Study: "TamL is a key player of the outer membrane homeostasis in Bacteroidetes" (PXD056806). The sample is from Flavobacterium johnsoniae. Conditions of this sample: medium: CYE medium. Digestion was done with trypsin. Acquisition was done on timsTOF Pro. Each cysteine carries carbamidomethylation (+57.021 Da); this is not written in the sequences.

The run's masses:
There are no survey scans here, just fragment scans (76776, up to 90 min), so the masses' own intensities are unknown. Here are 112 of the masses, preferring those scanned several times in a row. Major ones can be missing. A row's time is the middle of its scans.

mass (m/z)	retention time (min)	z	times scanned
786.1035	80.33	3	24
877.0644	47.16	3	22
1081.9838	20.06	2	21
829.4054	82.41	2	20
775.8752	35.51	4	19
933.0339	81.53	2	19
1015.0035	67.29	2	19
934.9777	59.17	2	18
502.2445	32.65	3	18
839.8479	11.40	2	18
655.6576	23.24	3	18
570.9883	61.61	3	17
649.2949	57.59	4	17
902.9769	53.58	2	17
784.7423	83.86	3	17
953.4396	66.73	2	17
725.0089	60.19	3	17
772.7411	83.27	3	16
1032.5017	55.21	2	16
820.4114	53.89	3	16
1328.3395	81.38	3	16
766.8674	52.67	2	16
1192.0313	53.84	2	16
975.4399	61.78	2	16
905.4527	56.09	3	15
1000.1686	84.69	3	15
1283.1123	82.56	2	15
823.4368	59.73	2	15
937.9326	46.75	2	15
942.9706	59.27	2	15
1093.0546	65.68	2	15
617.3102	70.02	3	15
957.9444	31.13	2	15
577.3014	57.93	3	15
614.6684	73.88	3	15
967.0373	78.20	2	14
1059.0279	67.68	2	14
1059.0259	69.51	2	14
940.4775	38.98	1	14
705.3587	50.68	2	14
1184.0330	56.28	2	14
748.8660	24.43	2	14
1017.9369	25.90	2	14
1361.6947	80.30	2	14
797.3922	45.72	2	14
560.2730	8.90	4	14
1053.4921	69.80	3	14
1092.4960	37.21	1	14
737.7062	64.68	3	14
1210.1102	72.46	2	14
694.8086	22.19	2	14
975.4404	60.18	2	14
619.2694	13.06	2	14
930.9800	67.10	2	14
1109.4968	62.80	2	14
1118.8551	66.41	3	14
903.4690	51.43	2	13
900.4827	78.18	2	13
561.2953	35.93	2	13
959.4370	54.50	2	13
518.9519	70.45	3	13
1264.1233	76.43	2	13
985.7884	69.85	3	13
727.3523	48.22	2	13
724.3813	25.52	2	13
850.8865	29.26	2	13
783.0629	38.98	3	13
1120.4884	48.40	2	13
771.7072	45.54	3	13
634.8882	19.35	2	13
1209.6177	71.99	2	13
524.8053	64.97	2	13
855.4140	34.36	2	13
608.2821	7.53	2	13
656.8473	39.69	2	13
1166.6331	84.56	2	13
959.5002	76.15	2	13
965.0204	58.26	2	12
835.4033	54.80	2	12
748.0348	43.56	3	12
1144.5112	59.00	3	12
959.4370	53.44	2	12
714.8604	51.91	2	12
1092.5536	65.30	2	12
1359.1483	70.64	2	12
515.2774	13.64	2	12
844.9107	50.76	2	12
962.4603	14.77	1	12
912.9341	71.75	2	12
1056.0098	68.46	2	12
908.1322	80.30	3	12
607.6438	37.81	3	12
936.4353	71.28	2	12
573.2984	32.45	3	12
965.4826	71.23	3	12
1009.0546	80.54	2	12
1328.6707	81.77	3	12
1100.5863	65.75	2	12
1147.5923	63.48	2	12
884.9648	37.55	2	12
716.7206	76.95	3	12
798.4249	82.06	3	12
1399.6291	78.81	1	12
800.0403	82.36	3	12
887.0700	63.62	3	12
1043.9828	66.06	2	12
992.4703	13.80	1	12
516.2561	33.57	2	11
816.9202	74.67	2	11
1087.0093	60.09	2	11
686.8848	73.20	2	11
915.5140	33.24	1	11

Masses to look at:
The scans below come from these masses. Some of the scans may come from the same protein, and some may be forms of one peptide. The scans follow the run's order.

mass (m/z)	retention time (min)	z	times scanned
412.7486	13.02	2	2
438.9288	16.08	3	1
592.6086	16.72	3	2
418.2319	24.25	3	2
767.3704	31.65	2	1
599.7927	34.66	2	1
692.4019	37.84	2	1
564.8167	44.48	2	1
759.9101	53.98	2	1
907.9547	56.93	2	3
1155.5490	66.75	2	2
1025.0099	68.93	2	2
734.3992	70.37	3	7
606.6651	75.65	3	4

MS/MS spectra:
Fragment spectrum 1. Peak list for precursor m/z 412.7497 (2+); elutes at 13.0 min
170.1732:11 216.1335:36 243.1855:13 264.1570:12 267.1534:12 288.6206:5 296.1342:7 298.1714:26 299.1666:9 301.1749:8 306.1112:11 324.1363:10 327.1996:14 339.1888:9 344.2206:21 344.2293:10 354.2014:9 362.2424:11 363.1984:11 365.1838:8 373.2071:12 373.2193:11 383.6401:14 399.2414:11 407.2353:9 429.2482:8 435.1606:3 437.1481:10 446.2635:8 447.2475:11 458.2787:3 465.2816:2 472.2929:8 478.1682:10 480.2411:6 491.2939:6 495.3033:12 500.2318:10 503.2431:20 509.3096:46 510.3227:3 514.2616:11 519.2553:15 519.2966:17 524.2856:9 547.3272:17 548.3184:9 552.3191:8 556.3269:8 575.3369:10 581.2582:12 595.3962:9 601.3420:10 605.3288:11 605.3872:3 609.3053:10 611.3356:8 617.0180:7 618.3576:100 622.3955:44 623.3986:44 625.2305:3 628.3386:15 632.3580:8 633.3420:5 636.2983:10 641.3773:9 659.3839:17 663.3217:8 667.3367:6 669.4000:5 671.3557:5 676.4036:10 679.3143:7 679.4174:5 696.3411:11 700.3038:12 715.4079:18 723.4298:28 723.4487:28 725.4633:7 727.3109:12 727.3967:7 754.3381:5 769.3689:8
Peptide: TTLFSKK
Confidence: 0.70
Source protein: cytochrome-c oxidase (Fjoh_2537, A5FGW0), if the peptide is right
Explained peaks:
509.3096,y4
622.3955,y5
723.4487,y6
298.1714,b3-H2O
362.2424,y3
344.2293,y3-H2O
491.2939,y4-H2O

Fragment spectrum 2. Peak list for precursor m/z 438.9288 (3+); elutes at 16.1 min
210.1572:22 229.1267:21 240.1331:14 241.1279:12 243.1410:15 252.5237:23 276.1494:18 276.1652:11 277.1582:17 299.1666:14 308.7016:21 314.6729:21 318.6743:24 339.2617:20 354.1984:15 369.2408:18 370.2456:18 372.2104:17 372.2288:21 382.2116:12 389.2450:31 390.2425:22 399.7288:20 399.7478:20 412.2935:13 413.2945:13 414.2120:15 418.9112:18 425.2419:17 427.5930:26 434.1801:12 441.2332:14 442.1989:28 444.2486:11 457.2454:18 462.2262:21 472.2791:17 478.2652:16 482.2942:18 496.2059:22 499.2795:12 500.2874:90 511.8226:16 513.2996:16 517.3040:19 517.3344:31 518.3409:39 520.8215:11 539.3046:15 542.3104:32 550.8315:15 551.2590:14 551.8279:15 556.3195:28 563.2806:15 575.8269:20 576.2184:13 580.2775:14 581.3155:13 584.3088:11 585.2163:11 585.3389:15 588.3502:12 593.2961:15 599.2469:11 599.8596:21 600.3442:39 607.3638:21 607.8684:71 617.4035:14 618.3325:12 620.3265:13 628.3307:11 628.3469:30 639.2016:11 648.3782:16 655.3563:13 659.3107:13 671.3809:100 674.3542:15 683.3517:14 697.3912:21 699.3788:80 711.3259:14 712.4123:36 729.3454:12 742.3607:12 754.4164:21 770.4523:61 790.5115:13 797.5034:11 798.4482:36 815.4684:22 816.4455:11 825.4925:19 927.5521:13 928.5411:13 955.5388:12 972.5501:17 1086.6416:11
Peptide: TLREQAVKIEK
Confidence: 0.99
Source protein: cytochrome-c oxidase (Fjoh_2537, A5FGW0)
Explained peaks:
671.3809,a6
500.2874,b4
699.3788,b6
770.4523,a7
600.3442,a5
798.4482,b7
542.3104,y9-NH3²⁺
389.2450,y3
517.3344,y4
628.3469,b5
308.7016,y5²⁺
314.6729,b5²⁺
607.3638,y10²⁺
399.7288,b7²⁺
575.8269,b10-H2O²⁺
372.2104,y3-NH3
414.2120,int. REQ
550.8315,y9²⁺
412.2935,int. AVKI
797.5034,y7-H2O

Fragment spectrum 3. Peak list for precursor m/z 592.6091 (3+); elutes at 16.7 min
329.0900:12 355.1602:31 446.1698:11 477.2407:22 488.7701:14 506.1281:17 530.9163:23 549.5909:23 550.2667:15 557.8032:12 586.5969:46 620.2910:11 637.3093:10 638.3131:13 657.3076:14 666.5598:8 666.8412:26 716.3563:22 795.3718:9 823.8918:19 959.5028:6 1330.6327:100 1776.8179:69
Peptide: EGCVGCHSQSVRPFR
Confidence: 0.90
Source protein: cytochrome-c oxidase (Fjoh_2537, A5FGW0)
Explained peaks:
1330.6327,y11
586.5969,precursor-H2O³⁺
549.5909,y14³⁺
477.2407,y12³⁺
823.8918,y14²⁺
657.3076,y11-NH3²⁺
488.7701,y8²⁺
329.0900,b3-H2O
446.1698,b4
637.3093,y10²⁺
795.3718,y13²⁺
959.5028,y8-NH3

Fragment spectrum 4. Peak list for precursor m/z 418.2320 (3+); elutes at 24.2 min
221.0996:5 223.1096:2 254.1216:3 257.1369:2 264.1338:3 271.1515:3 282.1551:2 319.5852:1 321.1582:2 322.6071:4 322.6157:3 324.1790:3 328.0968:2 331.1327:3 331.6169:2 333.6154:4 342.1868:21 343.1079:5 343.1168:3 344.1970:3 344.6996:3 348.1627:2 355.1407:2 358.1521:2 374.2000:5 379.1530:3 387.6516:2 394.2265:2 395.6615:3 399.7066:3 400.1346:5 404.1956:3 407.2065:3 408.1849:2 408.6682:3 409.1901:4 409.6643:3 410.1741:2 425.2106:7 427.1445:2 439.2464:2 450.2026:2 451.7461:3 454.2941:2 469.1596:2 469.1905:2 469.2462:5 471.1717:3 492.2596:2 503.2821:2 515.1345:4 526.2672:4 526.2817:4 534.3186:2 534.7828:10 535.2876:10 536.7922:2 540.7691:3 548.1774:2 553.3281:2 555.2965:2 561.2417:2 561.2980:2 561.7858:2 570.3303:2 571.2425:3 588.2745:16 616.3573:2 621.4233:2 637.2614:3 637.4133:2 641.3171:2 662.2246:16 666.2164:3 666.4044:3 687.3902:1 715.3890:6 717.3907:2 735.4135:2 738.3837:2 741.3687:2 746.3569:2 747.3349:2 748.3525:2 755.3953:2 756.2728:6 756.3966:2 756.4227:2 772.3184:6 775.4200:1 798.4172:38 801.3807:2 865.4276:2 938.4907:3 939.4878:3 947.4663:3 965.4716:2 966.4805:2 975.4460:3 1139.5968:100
Peptide: IANRPIYSYR
Confidence: 0.95
Source protein: cytochrome-c oxidase (Fjoh_2537, A5FGW0)
Explained peaks:
1139.5968,y9
798.4172,y6
342.1868,int. ANR
588.2745,y4
535.2876,y8²⁺+i
534.7828,y8²⁺
425.2106,y3
469.2462,y7-NH3²⁺
526.2672,y8-NH3²⁺
399.7066,y6²⁺
407.2065,y3-H2O
571.2425,y4-NH3
271.1515,int. NR
561.2980,y9-H2O²⁺
408.1849,y3-NH3
561.7858,y9-NH3²⁺
321.1582,y2-NH3
534.3186,b5-H2O

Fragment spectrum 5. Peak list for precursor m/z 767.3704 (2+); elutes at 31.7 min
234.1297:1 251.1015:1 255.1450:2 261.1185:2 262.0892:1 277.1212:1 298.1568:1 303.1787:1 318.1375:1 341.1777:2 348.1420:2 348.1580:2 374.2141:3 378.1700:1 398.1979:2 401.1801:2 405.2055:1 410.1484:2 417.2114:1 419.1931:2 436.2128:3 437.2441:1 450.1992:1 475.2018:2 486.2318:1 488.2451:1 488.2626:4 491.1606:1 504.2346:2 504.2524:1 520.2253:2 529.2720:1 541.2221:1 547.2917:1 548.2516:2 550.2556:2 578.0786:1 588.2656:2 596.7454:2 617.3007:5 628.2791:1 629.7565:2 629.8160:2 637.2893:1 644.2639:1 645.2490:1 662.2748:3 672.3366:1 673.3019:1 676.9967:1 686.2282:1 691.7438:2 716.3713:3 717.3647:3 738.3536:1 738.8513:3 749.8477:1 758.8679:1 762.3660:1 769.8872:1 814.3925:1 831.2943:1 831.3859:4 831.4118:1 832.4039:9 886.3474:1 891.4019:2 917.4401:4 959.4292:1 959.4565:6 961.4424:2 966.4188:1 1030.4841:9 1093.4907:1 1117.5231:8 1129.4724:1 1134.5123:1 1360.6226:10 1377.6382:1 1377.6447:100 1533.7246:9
Peptide: GVPYSAQDVENAQR
Confidence: 0.99
Source protein: cytochrome-c oxidase (Fjoh_2537, A5FGW0)
Explained peaks:
1360.6226,y12-NH3
1533.7246,precursor
1030.4841,y9
1117.5231,y10
959.4565,y8
617.3007,y5
831.3859,y7
917.4401,b9
488.2626,y4
374.2141,y3
738.8513,y13²⁺
662.2748,int. PYSAQD
716.3713,y6
348.1580,int. PYS
419.1931,int. PYSA
550.2556,y10-H2O²⁺
417.2114,b4
504.2524,b5
1377.6382,y12
450.1992,int. YSAQ
303.1787,y2
486.2318,b5-H2O
758.8679,precursor-NH3²⁺

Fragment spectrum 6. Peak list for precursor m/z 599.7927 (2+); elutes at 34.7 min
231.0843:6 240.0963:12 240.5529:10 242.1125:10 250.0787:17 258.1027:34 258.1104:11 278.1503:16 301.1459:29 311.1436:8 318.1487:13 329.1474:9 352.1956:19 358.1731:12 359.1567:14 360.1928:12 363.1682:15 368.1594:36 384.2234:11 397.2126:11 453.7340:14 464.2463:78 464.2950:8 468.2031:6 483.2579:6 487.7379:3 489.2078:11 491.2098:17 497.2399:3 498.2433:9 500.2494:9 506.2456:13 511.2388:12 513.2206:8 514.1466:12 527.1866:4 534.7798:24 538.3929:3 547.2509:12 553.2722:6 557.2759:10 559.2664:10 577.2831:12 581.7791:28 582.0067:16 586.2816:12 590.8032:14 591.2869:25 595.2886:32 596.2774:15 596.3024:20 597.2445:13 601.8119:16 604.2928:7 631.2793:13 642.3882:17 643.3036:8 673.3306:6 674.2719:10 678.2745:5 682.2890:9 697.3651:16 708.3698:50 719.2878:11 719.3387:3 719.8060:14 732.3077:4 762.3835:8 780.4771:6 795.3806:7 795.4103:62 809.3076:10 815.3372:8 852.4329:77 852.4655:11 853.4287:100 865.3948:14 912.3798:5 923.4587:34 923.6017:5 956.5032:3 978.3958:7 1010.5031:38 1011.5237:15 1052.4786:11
Peptide: STSAGSIMPGYK
Confidence: 0.99
Source protein: cytochrome-c oxidase (Fjoh_2537, A5FGW0)
Explained peaks:
464.2463,y4
852.4329,y8
795.4103,y7
708.3698,y6
1010.5031,y10
923.4587,y9
595.2886,y5
591.2869,precursor-NH3²⁺
491.2098,b6
586.2816,b7-H2O
258.1104,b3-H2O
1052.4786,b11
329.1474,b4-H2O
604.2928,b7
497.2399,y10-NH3²⁺

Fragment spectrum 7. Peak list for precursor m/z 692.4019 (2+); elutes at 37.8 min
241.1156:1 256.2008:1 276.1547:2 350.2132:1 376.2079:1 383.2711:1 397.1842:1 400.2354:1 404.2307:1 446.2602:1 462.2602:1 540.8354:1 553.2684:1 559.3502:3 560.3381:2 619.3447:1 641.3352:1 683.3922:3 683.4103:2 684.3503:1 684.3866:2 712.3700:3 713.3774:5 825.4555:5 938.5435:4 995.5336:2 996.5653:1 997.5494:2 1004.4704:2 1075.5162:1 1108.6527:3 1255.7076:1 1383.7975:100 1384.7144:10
Peptide: VRQEQALLGIEK
Confidence: 0.99
Source protein: Cell division protein FtsZ (ftsZ, A5FIX1)
Explained peaks:
1383.7975,precursor
825.4555,b7
938.5435,b8
1108.6527,b10
712.3700,b6
559.3502,y5
683.3922,precursor-H2O²⁺
276.1547,y2
404.2307,b7-H2O²⁺
446.2602,y4
641.3352,b5
619.3447,b11²⁺

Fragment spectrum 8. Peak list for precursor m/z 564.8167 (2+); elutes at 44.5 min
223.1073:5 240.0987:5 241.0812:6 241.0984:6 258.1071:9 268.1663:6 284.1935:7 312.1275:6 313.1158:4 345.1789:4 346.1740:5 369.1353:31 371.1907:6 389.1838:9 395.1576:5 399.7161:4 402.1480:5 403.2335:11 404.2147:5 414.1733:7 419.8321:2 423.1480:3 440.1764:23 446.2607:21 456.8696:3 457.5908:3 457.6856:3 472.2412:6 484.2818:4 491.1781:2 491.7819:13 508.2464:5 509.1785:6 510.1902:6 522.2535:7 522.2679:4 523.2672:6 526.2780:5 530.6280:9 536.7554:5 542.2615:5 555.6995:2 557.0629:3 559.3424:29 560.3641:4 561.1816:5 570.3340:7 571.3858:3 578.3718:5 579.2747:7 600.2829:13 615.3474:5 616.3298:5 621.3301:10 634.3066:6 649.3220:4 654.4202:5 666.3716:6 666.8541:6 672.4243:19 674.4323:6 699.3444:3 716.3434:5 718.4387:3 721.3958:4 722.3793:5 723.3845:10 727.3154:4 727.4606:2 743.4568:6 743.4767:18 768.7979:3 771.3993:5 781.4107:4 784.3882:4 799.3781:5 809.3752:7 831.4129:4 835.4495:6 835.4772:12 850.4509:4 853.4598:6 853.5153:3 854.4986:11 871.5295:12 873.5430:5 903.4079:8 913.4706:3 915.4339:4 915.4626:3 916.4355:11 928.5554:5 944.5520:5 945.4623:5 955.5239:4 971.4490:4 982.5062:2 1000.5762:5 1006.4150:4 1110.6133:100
Peptide: QEQALLGIEK
Confidence: 0.99
Source protein: Cell division protein FtsZ (ftsZ, A5FIX1)
Explained peaks:
369.1353,b3-NH3
559.3424,y5
440.1764,b4-NH3
446.2607,y4
672.4243,y6
491.7819,y9-H2O²⁺
835.4772,b8-H2O
871.5295,y8
854.4986,y8-NH3
258.1071,b2
284.1935,int. LLG
853.4598,b8
241.0812,b2-NH3
743.4568,y7
654.4202,y6-H2O
240.0987,b2-H2O
722.3793,b7-H2O
1000.5762,y9
853.5153,y8-H2O
982.5062,b9

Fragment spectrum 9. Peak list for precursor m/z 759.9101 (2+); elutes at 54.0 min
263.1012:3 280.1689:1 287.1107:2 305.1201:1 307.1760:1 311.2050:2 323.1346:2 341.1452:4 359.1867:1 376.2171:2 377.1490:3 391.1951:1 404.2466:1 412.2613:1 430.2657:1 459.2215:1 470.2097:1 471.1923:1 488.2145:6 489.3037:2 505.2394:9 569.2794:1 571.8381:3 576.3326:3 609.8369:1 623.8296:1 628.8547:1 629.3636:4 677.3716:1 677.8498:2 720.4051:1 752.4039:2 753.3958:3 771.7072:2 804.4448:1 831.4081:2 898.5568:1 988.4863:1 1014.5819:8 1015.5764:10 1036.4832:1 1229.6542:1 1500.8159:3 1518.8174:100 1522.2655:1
Peptide: FDNKPLDISLTQK
Confidence: 0.99
Source protein: cytochrome-c oxidase (Fjoh_2537, A5FGW0)
Explained peaks:
1518.8174,precursor
1015.5764,y9+i
505.2394,b4
1014.5819,y9
488.2145,b4-NH3
576.3326,y5
571.8381,y10²⁺
377.1490,b3
263.1012,b2
376.2171,y3
489.3037,y4
677.8498,b12-H2O²⁺
628.8547,y11²⁺
677.3716,y12-H2O²⁺
804.4448,y7
359.1867,y3-NH3

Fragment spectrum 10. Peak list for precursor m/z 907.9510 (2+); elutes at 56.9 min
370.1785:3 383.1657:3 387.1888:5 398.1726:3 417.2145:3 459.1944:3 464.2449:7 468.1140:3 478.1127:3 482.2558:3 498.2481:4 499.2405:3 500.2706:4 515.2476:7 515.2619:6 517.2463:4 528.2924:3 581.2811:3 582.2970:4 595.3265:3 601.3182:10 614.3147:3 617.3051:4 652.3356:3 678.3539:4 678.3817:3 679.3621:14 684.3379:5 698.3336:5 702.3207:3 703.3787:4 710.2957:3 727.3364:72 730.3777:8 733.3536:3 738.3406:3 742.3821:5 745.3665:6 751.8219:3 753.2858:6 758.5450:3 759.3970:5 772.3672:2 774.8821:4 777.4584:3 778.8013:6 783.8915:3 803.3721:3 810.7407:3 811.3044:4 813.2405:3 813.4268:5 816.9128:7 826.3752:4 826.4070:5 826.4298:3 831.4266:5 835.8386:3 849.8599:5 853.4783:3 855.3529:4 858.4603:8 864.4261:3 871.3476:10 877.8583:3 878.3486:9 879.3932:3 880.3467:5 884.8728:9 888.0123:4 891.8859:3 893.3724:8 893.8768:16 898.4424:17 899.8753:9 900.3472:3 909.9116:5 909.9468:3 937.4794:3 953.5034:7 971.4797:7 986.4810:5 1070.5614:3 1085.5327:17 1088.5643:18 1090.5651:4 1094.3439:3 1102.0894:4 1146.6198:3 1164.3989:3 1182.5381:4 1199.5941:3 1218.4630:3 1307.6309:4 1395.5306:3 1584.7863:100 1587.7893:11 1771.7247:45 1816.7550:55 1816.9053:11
Peptide: MVPSTTLTSAVPDPQDR
Confidence: 0.90
Source protein: Major facilitator superfamily MFS_1 (Fjoh_3965, A5FCT7)
Explained peaks:
1584.7863,y15
727.3364,y6
1088.5643,b11
1085.5327,y10
601.3182,int. PSTTLT
730.3777,b7
971.4797,b10-H2O
515.2619,y4
831.4266,b8
826.4070,y7
387.1888,int. PSTT
813.4268,b8-H2O
617.3051,b6
500.2706,int. PSTTL
783.8915,y15-H2O²⁺
1070.5614,b11-H2O

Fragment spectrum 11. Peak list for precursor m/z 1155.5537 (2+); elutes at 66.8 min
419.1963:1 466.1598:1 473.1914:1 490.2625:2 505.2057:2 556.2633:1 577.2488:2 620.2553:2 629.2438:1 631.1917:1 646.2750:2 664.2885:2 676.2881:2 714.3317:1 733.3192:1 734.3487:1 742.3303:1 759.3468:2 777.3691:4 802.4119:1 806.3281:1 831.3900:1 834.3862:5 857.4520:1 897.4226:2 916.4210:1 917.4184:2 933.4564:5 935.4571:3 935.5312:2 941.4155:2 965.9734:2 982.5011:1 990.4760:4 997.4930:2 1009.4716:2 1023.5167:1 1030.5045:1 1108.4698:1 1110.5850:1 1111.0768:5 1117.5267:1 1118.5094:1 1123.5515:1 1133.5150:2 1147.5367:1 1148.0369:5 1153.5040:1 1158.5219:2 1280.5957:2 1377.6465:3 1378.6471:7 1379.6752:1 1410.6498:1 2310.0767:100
Against scan 5, the neutral mass is about 776.37 Da heavier. Recurring here: that scan's y7, y10 and y12. Shifted by that mass: scan 5's b5 to 1280.5957 (b12 here).
Peptide: MNAM(+15.99)ISLGVPYSAQDVENAQR
Confidence: 0.75
Other contenders: M(+15.99)NAMISLGVPYSAQDVENAQR (confidence 0.20)
Source protein: cytochrome-c oxidase (Fjoh_2537, A5FGW0)
Explained peaks, assuming the first:
933.4564,b9
834.3862,b8
777.3691,b7
1377.6465,y12
664.2885,b6
997.4930,y18²⁺
759.3468,b7-H2O
1280.5957,b12
577.2488,b5
646.2750,b6-H2O
1117.5267,y10
1123.5515,precursor-CH4SO²⁺
831.3900,y7
916.4210,b9-NH3
1030.5045,b10

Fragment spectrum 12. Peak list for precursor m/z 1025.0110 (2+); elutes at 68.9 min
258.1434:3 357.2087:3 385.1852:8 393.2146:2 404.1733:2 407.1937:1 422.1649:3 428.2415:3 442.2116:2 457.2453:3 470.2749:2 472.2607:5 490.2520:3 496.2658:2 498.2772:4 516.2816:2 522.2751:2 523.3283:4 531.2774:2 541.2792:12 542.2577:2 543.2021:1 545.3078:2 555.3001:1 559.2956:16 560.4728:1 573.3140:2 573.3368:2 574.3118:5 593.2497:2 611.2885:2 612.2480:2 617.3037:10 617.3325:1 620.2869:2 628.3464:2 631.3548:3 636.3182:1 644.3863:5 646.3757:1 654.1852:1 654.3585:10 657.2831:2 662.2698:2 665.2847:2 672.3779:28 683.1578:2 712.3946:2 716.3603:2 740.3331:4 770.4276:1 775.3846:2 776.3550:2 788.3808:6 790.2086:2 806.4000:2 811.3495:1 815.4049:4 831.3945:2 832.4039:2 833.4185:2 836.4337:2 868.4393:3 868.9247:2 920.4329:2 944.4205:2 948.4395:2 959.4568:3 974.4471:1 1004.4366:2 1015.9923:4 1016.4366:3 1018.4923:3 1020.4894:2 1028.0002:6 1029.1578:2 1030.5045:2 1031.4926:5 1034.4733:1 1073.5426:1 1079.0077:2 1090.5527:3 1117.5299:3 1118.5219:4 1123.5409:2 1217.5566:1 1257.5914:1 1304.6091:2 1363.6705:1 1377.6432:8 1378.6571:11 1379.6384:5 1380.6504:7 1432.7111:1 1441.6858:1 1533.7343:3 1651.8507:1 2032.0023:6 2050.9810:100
Against scan 5, the neutral mass is about 515.28 Da heavier. Recurring here: scan 5's y5, y6, y7, y8, y9, y10 and y12. Moved by the same mass: scan 5's b9 to 1432.7111 (b14 here).
Peptide: AMISLGVPYSAQDVENAQR
Confidence: 0.99
Source protein: cytochrome-c oxidase (Fjoh_2537, A5FGW0)
Explained peaks:
672.3779,b7
1378.6571,y12+i
654.3585,b7-H2O
617.3037,y5
385.1852,b4-H2O
1377.6432,y12
644.3863,a7
1015.9923,precursor-H2O²⁺
498.2772,b5-H2O
815.4049,y15-NH3²⁺
959.4568,y8
258.1434,int. SLG
1090.5527,b11
1117.5299,y10
1533.7343,y14
1030.5045,y9
831.3945,y7
573.3140,b6
516.2816,b5
716.3603,y6
1432.7111,b14
555.3001,b6-H2O

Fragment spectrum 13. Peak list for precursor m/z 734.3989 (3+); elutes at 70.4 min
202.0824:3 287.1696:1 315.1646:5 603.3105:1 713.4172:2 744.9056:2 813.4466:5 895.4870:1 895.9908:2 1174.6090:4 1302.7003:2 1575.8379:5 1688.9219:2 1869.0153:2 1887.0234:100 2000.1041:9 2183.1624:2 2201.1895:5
Peptide: SNIPTISSVKPYTPLELEGR
Confidence: 0.99
Source protein: cytochrome-c oxidase (Fjoh_2537, A5FGW0)
Explained peaks:
1887.0234,y17
2000.1041,y18
1575.8379,y14
813.4466,y7
2201.1895,precursor
315.1646,b3
1174.6090,y10
202.0824,b2
1869.0153,y17-H2O
895.9908,y16²⁺+i
1302.7003,y11
1688.9219,y15
744.9056,y13²⁺
603.3105,y5
895.4870,y16²⁺
287.1696,a3

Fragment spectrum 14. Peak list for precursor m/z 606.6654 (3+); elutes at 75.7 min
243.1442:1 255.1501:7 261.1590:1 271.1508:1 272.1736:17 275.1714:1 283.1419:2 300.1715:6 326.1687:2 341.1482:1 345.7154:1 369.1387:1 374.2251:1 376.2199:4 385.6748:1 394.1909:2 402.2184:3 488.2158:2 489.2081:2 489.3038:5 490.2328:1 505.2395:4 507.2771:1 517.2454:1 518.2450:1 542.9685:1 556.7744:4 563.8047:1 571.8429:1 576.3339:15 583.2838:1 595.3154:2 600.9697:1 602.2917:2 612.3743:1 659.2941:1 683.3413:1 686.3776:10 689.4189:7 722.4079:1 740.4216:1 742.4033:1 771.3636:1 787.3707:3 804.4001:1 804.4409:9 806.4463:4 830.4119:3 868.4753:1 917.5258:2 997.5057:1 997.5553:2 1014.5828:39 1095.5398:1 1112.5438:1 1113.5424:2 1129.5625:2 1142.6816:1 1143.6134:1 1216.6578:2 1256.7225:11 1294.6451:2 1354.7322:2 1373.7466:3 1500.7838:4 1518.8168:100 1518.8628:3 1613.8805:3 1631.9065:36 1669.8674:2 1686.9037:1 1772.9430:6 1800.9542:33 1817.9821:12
Against scan 9, the neutral mass is about 299.17 Da heavier. Shared peaks include that scan's y3, y4, y5, y7, y9 and y10²⁺. Moved by the same mass: that scan's b4 to 804.4001 (b6 here).
Peptide: WLFDNKPLDISLTQK
Confidence: 0.99
Source protein: cytochrome-c oxidase (Fjoh_2537, A5FGW0)
Explained peaks:
1518.8168,y13
1014.5828,y9
1631.9065,y14
272.1736,a2
576.3339,y5
1817.9821,precursor
1256.7225,y11
686.3776,y12²⁺
804.4409,y7
689.4189,y6
300.1715,b2
489.3038,y4
505.2395,int. FDNK
376.2199,y3
556.7744,b9-NH3²⁺
1613.8805,y14-H2O
787.3707,b6-NH3
1354.7322,y12-NH3
326.1687,int. PLD
917.5258,y8
1129.5625,b9
997.5553,y9-NH3
394.1909,b6-NH3²⁺
997.5057,b8-NH3
571.8429,y10²⁺
1142.6816,y10
243.1442,int. NK
261.1590,int. LF
1112.5438,b9-NH3
804.4001,b6
275.1714,y2
490.2328,int. LFDN

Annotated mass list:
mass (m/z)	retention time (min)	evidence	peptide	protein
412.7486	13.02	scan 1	TTLFSKK (uncertain)	cytochrome-c oxidase (A5FGW0), if the peptide is right
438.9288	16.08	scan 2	TLREQAVKIEK	cytochrome-c oxidase (A5FGW0)
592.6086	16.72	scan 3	EGCVGCHSQSVRPFR	cytochrome-c oxidase (A5FGW0)
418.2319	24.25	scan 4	IANRPIYSYR	cytochrome-c oxidase (A5FGW0)
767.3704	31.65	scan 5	GVPYSAQDVENAQR	cytochrome-c oxidase (A5FGW0)
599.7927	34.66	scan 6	STSAGSIMPGYK	cytochrome-c oxidase (A5FGW0)
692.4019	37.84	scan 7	VRQEQALLGIEK	ftsZ
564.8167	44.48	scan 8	QEQALLGIEK	ftsZ
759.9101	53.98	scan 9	FDNKPLDISLTQK	cytochrome-c oxidase (A5FGW0)
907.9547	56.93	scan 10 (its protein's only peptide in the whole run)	MVPSTTLTSAVPDPQDR	Major facilitator superfamily MFS_1 (A5FCT7) (rests on one peptide)
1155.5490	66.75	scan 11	MNAM(+15.99)ISLGVPYSAQDVENAQR (site uncertain)	cytochrome-c oxidase (A5FGW0)
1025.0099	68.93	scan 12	AMISLGVPYSAQDVENAQR	cytochrome-c oxidase (A5FGW0)
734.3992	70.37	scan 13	SNIPTISSVKPYTPLELEGR	cytochrome-c oxidase (A5FGW0)
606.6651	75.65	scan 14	WLFDNKPLDISLTQK	cytochrome-c oxidase (A5FGW0)

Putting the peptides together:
- Scans 2, 3, 4, 5, 6, 9, 11, 12, 13 and 14: 10 peptides of cytochrome-c oxidase (Fjoh_2537, A5FGW0). These scans cover residues 228-237, 522-541, 547-561, 614-640 and 642-673 of its 727 residues. Scan 1 may belong here too.
- Scans 7 and 8: 2 peptides of Cell division protein FtsZ (ftsZ, A5FIX1). These scans cover residues 151-162 of its 660 residues.